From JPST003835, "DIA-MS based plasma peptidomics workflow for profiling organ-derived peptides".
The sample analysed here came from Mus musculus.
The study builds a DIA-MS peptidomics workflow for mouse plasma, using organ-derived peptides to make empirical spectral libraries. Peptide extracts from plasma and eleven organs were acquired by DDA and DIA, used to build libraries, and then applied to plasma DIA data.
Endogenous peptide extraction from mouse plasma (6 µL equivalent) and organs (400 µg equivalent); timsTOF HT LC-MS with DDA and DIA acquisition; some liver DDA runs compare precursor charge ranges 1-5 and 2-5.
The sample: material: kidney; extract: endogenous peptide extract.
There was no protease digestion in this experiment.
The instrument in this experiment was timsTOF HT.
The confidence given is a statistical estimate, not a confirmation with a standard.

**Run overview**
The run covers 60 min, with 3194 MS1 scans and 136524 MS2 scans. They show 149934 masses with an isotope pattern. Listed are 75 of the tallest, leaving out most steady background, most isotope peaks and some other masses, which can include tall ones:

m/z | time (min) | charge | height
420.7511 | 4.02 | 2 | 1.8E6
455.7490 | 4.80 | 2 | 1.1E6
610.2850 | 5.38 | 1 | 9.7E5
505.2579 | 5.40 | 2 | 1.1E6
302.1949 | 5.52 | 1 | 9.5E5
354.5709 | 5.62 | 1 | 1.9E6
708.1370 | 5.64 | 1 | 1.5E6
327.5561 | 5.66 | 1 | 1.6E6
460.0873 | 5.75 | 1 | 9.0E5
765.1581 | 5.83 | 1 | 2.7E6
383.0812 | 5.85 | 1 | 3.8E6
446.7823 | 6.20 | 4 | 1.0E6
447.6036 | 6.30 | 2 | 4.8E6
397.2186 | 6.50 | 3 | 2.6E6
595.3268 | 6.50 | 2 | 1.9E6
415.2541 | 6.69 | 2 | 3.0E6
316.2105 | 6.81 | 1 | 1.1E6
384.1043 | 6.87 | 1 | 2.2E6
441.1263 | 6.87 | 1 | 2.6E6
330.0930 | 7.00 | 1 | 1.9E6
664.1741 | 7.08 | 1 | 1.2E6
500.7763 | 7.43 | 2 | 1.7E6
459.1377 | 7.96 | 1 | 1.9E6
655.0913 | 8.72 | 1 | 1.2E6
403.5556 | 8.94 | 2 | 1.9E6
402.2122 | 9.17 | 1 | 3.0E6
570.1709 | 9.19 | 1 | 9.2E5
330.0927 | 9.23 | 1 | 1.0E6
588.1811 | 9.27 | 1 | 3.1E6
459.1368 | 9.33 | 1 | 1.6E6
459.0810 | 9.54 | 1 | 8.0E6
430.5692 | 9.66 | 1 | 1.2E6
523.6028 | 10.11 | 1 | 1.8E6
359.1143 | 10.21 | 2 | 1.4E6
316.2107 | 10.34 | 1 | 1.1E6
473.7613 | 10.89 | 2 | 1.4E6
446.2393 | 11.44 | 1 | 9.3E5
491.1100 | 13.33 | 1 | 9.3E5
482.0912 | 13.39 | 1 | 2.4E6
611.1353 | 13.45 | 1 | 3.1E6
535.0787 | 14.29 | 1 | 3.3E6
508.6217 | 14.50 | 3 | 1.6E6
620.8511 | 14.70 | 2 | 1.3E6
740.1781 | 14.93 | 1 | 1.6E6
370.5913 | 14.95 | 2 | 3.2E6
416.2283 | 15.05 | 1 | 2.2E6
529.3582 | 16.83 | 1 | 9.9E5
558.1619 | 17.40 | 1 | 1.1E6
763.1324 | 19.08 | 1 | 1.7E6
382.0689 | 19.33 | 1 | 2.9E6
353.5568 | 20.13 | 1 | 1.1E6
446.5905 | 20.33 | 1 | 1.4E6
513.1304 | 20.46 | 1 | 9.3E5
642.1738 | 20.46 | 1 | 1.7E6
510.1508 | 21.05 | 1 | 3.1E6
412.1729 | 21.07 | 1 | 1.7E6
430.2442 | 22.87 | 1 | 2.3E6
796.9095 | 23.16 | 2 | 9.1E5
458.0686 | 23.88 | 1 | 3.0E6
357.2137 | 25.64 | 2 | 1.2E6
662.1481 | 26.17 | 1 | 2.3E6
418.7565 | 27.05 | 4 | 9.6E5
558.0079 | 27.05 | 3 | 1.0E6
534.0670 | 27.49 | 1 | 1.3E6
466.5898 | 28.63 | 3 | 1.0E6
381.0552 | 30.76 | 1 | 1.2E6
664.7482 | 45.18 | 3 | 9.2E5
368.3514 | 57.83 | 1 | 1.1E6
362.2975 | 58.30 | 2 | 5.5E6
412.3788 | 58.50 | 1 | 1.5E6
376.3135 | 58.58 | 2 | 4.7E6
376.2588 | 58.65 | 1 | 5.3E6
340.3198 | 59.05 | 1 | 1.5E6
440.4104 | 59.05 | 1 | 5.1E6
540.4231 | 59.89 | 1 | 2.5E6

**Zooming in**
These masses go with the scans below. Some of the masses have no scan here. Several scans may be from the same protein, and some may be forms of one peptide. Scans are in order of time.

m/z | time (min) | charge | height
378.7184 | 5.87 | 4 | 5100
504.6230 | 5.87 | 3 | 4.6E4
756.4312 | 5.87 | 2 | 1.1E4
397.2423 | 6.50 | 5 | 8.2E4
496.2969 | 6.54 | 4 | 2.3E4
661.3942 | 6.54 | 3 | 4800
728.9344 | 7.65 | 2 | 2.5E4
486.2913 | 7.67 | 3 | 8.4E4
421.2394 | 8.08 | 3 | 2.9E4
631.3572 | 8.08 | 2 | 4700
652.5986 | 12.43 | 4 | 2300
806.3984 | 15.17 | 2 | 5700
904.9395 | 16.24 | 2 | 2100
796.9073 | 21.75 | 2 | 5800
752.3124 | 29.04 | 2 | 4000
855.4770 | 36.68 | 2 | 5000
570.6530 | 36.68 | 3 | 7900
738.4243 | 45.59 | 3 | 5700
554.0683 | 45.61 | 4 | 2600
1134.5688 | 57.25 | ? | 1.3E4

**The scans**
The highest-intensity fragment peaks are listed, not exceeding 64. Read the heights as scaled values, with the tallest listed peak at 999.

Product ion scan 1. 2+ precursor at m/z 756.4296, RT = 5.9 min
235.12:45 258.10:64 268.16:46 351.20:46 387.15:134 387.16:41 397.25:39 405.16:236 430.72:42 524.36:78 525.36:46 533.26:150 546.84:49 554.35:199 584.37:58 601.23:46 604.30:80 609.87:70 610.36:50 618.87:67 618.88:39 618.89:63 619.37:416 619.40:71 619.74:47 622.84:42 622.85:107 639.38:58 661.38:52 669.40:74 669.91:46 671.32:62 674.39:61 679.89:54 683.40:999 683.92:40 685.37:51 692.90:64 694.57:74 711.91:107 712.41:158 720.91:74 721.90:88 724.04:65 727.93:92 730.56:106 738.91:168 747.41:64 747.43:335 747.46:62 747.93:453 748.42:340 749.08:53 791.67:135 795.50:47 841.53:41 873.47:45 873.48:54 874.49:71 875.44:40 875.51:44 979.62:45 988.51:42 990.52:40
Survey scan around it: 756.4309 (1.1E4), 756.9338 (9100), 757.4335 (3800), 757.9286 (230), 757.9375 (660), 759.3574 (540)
Top candidate: GPLKKDRIAKEEGA
Match probability: 99%
Also possible: -
Labelled peaks:
y3-H2O: 258.10
y4-H2O: 387.15
y4: 405.16
b5: 524.36
y5: 533.26
b10²⁺: 554.35
y6: 604.30
b11-H2O²⁺: 609.87
b11-NH3²⁺: 610.36
b11²⁺: 618.88
y11²⁺: 622.85
b6: 639.38
b12-H2O²⁺: 674.39
b12²⁺: 683.40
b13²⁺: 711.91
b13²⁺ isotope: 712.41
y13²⁺: 727.93
parent-H2O²⁺: 747.43
parent-NH3²⁺: 747.93
b7: 795.50
y8: 873.48
b9: 979.62
y9: 988.51

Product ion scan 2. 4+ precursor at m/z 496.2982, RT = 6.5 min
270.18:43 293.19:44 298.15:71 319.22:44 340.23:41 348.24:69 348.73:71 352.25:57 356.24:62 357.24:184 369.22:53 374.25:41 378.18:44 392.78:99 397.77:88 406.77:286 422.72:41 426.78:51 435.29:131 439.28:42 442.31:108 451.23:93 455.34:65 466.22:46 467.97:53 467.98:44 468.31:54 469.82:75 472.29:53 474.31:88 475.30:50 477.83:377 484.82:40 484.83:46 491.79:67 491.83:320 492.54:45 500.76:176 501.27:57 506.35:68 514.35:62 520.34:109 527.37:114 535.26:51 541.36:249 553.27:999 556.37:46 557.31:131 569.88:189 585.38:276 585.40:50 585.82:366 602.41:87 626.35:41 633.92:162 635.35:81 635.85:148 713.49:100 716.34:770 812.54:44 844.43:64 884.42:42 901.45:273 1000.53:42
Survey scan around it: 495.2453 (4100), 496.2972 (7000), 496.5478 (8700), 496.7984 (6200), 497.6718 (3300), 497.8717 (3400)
Top candidate: AKRTKKVGIVGKYGTRYG
Match probability: 99%
Also possible: -
Labelled peaks:
int VGI: 270.18
b5²⁺: 293.19
b6-H2O²⁺: 348.24
b6-NH3²⁺: 348.73
b3: 356.24
b6²⁺: 357.24
y3-NH3: 378.18
b7-H2O²⁺: 397.77
b7²⁺: 406.77
y7²⁺: 422.72
b8²⁺: 435.29
b4-H2O: 439.28
y8²⁺: 451.23
parent-H2O⁴⁺: 491.79
b9²⁺: 491.83
y9²⁺: 500.76
int KRTK: 514.35
y5-H2O: 535.26
b10²⁺: 541.36
y5: 553.27
y10²⁺: 557.31
b11²⁺: 569.88
b5: 585.38
y11²⁺: 585.82
y12-H2O²⁺: 626.35
b12²⁺: 633.92
y12²⁺: 635.35
b6: 713.49
y6: 716.34
b7: 812.54
y7: 844.43
y8-NH3: 884.42
y8: 901.45
y9: 1000.53

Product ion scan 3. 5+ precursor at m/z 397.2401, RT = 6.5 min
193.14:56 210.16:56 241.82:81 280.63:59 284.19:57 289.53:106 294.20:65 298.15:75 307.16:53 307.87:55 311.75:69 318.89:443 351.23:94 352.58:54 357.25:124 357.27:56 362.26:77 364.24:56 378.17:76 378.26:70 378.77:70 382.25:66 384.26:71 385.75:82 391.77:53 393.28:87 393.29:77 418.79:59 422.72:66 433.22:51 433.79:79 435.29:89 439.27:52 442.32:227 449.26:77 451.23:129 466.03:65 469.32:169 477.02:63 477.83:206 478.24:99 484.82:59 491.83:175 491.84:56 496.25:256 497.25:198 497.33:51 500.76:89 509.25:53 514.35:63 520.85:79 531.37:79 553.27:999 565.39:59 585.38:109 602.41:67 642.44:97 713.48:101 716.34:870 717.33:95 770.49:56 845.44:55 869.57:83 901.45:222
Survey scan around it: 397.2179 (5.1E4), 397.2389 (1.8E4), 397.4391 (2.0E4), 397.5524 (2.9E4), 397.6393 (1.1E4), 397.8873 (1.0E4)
Same neutral mass as scan 2, in a different charge state and at about the same time. Recurring here: scan 2's b8²⁺, b9²⁺, y5, y6, y7²⁺, y8, y8²⁺ and y9²⁺.
Top candidate: AKRTKKVGIVGKYGTRYG
Match probability: 99%
Also possible: -
Labelled peaks:
b5-H2O²⁺: 284.19
y3-NH3: 378.17
y7²⁺: 422.72
b8²⁺: 435.29
b4-H2O: 439.27
y8²⁺: 451.23
y4-H2O: 478.24
b9²⁺: 491.83
y4: 496.25
y9²⁺: 500.76
int KRTK: 514.35
y5: 553.27
b5: 585.38
b6: 713.48
y6: 716.34
b8: 869.57
y8: 901.45

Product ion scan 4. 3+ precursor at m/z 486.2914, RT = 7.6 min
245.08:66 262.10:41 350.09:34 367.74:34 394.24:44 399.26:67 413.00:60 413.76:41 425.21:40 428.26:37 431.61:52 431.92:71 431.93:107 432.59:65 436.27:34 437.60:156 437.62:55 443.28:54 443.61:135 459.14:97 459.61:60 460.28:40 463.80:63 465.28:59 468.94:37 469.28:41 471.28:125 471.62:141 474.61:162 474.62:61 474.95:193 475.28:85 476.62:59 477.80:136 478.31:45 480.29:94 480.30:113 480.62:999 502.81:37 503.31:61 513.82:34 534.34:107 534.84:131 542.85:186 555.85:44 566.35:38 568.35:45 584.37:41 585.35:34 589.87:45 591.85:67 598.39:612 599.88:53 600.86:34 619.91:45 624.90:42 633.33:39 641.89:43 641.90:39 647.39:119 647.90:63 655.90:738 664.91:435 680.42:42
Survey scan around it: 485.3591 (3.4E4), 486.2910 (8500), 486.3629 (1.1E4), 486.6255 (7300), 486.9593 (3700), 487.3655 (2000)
Top candidate: SAIRRLKELKDQ
Match probability: 99%
Also possible: -
Labelled peaks:
y2-NH3: 245.08
y2: 262.10
b4: 428.26
b8-NH3²⁺: 469.28
b8²⁺: 477.80
parent-H2O³⁺: 480.29
parent-NH3³⁺: 480.62
b9²⁺: 534.34
b9²⁺ isotope: 534.84
b5-H2O: 566.35
b5: 584.37
b10-NH3²⁺: 589.87
b10²⁺: 598.39
b11-NH3²⁺: 647.39
b11²⁺: 655.90
b6-NH3: 680.42

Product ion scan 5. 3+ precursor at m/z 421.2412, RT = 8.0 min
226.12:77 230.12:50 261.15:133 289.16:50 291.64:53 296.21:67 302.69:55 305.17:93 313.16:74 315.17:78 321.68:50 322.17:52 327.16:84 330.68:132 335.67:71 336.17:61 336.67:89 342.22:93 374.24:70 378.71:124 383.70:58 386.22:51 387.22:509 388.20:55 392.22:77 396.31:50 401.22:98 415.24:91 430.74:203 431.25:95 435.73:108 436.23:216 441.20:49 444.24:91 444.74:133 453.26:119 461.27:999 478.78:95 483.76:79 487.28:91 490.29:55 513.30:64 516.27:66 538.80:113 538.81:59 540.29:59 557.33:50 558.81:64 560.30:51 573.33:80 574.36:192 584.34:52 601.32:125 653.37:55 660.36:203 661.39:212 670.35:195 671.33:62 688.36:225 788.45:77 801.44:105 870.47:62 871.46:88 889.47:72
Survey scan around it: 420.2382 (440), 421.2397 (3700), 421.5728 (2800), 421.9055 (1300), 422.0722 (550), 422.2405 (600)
Top candidate: GKRMQSLSLNK
Match probability: 99%
Also possible: -
Labelled peaks:
y2: 261.15
int SLN: 315.17
b6-H2O²⁺: 335.67
b6-NH3²⁺: 336.17
b3: 342.22
y3: 374.24
y7-H2O²⁺: 386.22
b7-H2O²⁺: 392.22
b7²⁺: 401.22
parent-H2O³⁺: 415.24
b8-H2O²⁺: 435.73
b8-NH3²⁺: 436.23
y4-NH3: 444.24
b8²⁺: 444.74
y4: 461.27
y9²⁺: 538.80
y5-NH3: 557.33
y5: 574.36
b5: 601.32
a6: 660.36
y6: 661.39
b6-H2O: 670.35
b6-NH3: 671.33
b6: 688.36
b7: 801.44
b8-H2O: 870.47

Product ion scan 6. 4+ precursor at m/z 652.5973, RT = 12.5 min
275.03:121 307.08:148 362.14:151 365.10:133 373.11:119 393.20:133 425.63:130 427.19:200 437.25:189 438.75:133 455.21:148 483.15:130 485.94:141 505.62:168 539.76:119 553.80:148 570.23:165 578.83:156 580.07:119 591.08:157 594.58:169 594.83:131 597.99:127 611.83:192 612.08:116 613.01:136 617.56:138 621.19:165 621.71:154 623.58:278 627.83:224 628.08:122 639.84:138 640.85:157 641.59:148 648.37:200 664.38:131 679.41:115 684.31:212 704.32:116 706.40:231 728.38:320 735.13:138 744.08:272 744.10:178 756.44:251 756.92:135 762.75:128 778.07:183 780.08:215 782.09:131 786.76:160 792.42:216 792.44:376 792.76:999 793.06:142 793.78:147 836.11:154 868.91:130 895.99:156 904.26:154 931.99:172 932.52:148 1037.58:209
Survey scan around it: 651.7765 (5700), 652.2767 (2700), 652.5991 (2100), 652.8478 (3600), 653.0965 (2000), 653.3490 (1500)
Top candidate: TMEEKKAFMGPLKKDRIAKEEGA
Match probability: 90%
Also possible: -
Labelled peaks:
b3: 362.14
y8²⁺: 437.25
b9-H2O²⁺: 539.76
y19³⁺: 706.40
y14²⁺: 756.44
y21³⁺: 792.42
y22³⁺: 836.11

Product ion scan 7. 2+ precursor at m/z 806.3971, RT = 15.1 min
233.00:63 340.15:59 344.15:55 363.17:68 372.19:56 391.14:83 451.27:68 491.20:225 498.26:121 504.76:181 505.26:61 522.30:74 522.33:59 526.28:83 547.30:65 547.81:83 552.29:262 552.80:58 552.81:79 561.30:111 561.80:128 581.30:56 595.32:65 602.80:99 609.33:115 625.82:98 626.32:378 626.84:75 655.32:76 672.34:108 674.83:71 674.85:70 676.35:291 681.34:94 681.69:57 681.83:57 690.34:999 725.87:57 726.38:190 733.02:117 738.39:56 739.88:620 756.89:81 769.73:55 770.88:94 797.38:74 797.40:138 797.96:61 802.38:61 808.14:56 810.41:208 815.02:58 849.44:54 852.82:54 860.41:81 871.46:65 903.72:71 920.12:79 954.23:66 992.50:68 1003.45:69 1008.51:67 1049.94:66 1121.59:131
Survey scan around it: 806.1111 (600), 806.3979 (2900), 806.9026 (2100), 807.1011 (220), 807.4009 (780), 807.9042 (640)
Top candidate: APPKGASGSGPTIEEVD
Match probability: 99%
Also possible: -
Labelled peaks:
y3-H2O: 344.15
b5: 451.27
y4: 491.20
int PKGASG: 498.26
b12²⁺: 504.76
b6: 522.30
b13-H2O²⁺: 552.29
b13²⁺: 561.30
b7: 609.33
b14²⁺: 625.82
b15-H2O²⁺: 681.34
b15-NH3²⁺: 681.83
b15²⁺: 690.34
b16²⁺: 739.88
y16²⁺: 770.88
parent-H2O²⁺: 797.38
y7: 802.38
b10: 810.41
y10: 1003.45
b12: 1008.51
b13: 1121.59

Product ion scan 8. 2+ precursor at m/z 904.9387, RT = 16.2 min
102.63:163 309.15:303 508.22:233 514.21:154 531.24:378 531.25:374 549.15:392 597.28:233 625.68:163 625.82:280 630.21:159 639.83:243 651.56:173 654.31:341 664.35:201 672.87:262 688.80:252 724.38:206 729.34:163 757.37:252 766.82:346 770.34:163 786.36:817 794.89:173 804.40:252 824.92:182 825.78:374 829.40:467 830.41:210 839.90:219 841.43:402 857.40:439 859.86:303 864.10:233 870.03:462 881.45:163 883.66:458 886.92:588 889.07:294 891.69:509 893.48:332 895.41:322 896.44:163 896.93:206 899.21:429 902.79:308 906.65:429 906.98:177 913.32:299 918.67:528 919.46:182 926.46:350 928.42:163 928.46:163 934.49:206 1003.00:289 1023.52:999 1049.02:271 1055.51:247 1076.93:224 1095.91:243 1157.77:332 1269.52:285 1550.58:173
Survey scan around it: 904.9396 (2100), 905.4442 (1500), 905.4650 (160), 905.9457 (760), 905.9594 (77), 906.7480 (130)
Top candidate: NPRAEAELAAGPTPTEAN
Match probability: 90%
Also possible: -
Labelled peaks:
y5-NH3: 514.21
y5: 531.24
b13²⁺: 639.83
y7: 729.34
y8: 786.36
b16-NH3²⁺: 794.89
b17-NH3²⁺: 830.41
y9: 857.40
b8: 881.45
parent-NH3²⁺: 896.44
y10: 928.42
b9-H2O: 934.49
b10: 1023.52

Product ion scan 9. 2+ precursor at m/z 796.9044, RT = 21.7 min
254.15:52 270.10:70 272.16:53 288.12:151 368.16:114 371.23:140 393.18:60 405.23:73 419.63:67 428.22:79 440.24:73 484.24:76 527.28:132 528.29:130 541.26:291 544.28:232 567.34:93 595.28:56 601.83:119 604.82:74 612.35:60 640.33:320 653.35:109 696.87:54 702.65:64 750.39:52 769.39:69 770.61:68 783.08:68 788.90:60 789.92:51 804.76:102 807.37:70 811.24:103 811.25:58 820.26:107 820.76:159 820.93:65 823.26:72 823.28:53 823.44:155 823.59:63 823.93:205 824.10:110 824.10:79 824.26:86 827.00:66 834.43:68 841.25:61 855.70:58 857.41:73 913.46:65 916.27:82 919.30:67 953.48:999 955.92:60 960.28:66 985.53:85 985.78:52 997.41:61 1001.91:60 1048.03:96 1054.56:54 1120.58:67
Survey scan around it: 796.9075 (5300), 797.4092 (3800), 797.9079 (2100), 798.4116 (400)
Top candidate: [Acetyl]-ASSPVGVPSPQPSRAN
Match probability: 99%
Also possible: -
Labelled peaks:
int PVG: 254.15
b3-H2O: 270.10
b3: 288.12
b5: 484.24
b6: 541.26
y5: 544.28
y12²⁺: 604.82
b7: 640.33
y13²⁺: 653.35
y14²⁺: 696.87
y7: 769.39
y9: 953.48

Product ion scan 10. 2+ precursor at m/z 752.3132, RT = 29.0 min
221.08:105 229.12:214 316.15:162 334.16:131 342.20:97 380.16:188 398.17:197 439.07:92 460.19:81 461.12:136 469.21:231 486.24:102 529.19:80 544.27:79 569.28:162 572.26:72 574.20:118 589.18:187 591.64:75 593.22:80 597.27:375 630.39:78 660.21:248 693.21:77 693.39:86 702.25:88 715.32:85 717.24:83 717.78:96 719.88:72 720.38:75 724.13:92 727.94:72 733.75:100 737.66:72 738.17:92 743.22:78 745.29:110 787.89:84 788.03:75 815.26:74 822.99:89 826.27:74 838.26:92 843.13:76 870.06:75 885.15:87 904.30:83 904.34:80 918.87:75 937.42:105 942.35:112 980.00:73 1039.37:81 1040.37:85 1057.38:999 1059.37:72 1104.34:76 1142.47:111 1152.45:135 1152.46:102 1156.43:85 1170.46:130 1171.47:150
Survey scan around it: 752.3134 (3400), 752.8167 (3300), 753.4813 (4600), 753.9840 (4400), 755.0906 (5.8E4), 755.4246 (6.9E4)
Top candidate: FSYAQDDDDILDS
Match probability: 99%
Also possible: -
Labelled peaks:
y2: 221.08
y3-H2O: 316.15
y3: 334.16
int DIL: 342.20
b3-H2O: 380.16
b3: 398.17
b4: 469.21
b5: 597.27
b8: 942.35
b9-H2O: 1039.37
b9-H2O isotope: 1040.37
b9: 1057.38
a10: 1142.47
b10-H2O: 1152.45
b10: 1170.46

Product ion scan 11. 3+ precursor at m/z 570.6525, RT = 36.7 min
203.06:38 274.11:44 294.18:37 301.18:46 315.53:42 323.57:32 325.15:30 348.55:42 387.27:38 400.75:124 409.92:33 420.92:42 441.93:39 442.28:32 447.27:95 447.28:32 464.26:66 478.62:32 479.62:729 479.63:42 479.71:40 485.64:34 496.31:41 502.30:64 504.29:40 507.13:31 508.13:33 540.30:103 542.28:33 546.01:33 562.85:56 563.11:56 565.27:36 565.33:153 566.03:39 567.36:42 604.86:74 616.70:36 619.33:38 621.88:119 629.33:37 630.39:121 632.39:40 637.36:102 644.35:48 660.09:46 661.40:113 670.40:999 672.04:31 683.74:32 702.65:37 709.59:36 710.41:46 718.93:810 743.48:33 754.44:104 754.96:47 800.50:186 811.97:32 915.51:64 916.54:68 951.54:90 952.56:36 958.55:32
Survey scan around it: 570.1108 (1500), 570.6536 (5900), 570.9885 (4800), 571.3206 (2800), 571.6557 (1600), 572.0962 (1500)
Top candidate: SDAPPLTLDGIKDRVL
Match probability: 99%
Also possible: -
Labelled peaks:
b2: 203.06
b3: 274.11
y3: 387.27
y7²⁺: 400.75
y13³⁺: 479.62
y4: 502.30
int PLTLD: 540.30
y10²⁺: 565.33
y11²⁺: 621.88
y5: 630.39
int PPLTLD: 637.36
y12-H2O²⁺: 661.40
y12²⁺: 670.40
y13-NH3²⁺: 710.41
y13²⁺: 718.93
y6: 743.48
y14²⁺: 754.44
y7: 800.50
y15²⁺: 811.97
y8: 915.51

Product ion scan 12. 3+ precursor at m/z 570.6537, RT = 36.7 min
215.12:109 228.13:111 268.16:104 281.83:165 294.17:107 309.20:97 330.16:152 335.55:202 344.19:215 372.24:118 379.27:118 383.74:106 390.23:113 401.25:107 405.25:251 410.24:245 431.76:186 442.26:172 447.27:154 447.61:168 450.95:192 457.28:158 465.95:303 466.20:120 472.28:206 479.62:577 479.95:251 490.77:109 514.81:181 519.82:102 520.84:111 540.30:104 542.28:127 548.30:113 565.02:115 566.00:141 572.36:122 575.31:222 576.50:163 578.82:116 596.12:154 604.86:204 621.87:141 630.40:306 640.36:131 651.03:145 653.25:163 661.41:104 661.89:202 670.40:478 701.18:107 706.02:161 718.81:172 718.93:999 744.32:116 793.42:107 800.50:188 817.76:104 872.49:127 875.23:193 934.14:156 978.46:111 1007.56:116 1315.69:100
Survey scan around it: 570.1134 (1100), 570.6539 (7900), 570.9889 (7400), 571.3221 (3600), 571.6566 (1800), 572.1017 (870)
The same precursor as scan 11 and at about the same time. The peaks in common include scan 11's y5, y7, y11²⁺, y12²⁺, y13²⁺ and y13³⁺.
Top candidate: SDAPPLTLDGIKDRVL
Match probability: 90%
Also possible: -
Labelled peaks:
y6²⁺: 372.24
y13³⁺: 479.62
y9²⁺: 514.81
int PLTLD: 540.30
y11²⁺: 621.87
y5: 630.40
y12-NH3²⁺: 661.89
y12²⁺: 670.40
y13²⁺: 718.93
y7: 800.50

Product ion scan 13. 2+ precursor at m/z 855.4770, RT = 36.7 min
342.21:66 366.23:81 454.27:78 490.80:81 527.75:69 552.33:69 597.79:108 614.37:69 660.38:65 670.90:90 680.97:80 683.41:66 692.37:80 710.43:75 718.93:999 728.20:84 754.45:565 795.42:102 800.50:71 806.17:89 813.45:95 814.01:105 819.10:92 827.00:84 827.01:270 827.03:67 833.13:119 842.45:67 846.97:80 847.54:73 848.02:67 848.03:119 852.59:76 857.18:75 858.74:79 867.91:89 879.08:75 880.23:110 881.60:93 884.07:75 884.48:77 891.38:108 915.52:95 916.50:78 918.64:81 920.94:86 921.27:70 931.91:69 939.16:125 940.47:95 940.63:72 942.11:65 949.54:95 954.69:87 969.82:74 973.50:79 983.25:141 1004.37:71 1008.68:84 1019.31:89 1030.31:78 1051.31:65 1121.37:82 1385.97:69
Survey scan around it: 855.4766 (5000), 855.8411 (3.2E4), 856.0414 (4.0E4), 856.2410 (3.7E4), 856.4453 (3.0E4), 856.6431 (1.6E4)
Same neutral mass as scan 11, in a different charge state and at about the same time. Shared peaks include scan 11's y7, y8, y13²⁺ and y14²⁺.
Top candidate: SDAPPLTLDGIKDRVL
Match probability: 90%
Also possible: -
Labelled peaks:
y13-NH3²⁺: 710.43
y13²⁺: 718.93
y14²⁺: 754.45
b8: 795.42
y7: 800.50
parent-NH3²⁺: 846.97
y8: 915.52

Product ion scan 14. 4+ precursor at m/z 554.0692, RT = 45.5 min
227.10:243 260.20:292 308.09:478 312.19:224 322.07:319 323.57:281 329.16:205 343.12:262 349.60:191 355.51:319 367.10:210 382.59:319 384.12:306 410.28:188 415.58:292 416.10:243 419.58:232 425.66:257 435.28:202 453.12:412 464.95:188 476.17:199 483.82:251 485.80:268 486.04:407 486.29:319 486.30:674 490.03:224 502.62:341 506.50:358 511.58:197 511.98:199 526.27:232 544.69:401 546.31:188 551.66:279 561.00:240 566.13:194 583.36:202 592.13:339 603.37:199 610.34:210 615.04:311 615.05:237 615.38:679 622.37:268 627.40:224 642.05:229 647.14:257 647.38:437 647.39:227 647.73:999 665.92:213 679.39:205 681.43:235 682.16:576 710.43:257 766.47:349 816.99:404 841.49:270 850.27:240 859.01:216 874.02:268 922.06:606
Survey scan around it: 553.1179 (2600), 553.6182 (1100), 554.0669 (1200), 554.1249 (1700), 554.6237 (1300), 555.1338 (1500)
Against scan 12, the neutral mass is about 503.31 Da heavier. Moved by the same mass, divided by the ion's charge: scan 12's y9²⁺ to 766.47 (y13²⁺ here), y12²⁺ to 922.06 (y16²⁺ here), y13³⁺ to 647.39 (y17³⁺ here).
Top candidate: SDAPPLTLDGIKDRVLYVLK
Match probability: 90%
Also possible: -
Labelled peaks:
y2: 260.20
y11³⁺: 435.28
y16³⁺: 615.04
y10-NH3²⁺: 615.38
y17³⁺: 647.39
y13²⁺: 766.47
y14²⁺: 816.99
y16²⁺: 922.06

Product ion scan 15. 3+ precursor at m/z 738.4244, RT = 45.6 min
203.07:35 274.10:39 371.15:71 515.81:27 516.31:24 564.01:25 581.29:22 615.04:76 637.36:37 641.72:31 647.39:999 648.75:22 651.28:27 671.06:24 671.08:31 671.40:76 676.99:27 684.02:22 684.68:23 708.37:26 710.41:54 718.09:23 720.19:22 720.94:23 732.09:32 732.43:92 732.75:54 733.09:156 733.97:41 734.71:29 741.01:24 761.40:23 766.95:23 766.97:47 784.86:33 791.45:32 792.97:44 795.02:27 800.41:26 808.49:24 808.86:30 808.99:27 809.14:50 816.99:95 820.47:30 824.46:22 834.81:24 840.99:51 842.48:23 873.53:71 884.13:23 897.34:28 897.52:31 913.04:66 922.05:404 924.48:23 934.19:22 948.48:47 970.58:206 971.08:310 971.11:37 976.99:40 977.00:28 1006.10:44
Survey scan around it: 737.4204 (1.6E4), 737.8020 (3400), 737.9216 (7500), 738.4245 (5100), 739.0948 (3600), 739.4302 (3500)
Same neutral mass as scan 14, at another charge and at about the same time. Recurring here: scan 14's y14²⁺, y16²⁺ and y17³⁺.
Top candidate: SDAPPLTLDGIKDRVLYVLK
Match probability: 90%
Also possible: -
Labelled peaks:
b2: 203.07
b3: 274.10
b4: 371.15
b6: 581.29
y17³⁺: 647.39
parent-H2O³⁺: 732.43
parent-NH3³⁺: 732.75
y14²⁺: 816.99
y15²⁺: 873.53
y16-H2O²⁺: 913.04
y16²⁺: 922.05
y17²⁺: 970.58
y17²⁺ isotope: 971.08
y18²⁺: 1006.10

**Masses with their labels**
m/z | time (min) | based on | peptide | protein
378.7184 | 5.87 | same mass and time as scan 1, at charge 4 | GPLKKDRIAKEEGA | Rpl3
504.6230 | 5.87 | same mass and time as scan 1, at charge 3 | GPLKKDRIAKEEGA | Rpl3
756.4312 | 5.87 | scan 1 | GPLKKDRIAKEEGA | Rpl3
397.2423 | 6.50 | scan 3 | AKRTKKVGIVGKYGTRYG | Rpl37a
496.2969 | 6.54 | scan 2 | AKRTKKVGIVGKYGTRYG | Rpl37a
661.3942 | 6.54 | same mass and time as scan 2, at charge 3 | AKRTKKVGIVGKYGTRYG | Rpl37a
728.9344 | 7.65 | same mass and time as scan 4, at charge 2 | SAIRRLKELKDQ | Rpl37a
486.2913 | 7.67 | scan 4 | SAIRRLKELKDQ | Rpl37a
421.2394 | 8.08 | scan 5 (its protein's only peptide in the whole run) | GKRMQSLSLNK | Pdap1 (rests on one peptide)
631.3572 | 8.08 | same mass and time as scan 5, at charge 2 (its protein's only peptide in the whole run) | GKRMQSLSLNK | Pdap1 (rests on one peptide)
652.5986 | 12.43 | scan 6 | TMEEKKAFMGPLKKDRIAKEEGA | Rpl3
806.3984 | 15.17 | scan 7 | APPKGASGSGPTIEEVD | Hspa1b
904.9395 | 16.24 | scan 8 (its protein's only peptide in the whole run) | NPRAEAELAAGPTPTEAN | Rftn1 (rests on one peptide)
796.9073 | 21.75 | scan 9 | [Acetyl]-ASSPVGVPSPQPSRAN | Sgk2
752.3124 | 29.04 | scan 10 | FSYAQDDDDILDS | Sgk2
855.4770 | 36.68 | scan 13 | SDAPPLTLDGIKDRVL | Ndufab1
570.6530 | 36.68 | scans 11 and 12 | SDAPPLTLDGIKDRVL | Ndufab1
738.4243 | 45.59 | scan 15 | SDAPPLTLDGIKDRVLYVLK | Ndufab1
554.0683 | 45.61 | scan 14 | SDAPPLTLDGIKDRVLYVLK | Ndufab1
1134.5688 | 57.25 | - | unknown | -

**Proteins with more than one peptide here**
- Scans 1 and 6: 2 peptides of Large ribosomal subunit protein uL3 (Rpl3, P27659). These scans cover residues 381-403 of its 403 residues.
- Scans 2, 3 and 4: 2 peptides of Large ribosomal subunit protein eL43 (Rpl37a, P61514). These scans cover residues 2-19 and 81-92 of its 92 residues.
- Scans 9 and 10: 2 peptides of Serine/threonine-protein kinase Sgk2 (Sgk2, Q9QZS5). These scans cover residues 2-17 and 355-367 of its 367 residues.
- Scans 11, 12, 13, 14 and 15: 2 peptides of Acyl carrier protein, mitochondrial (Ndufab1, Q9CR21). These scans cover residues 69-88 of its 156 residues.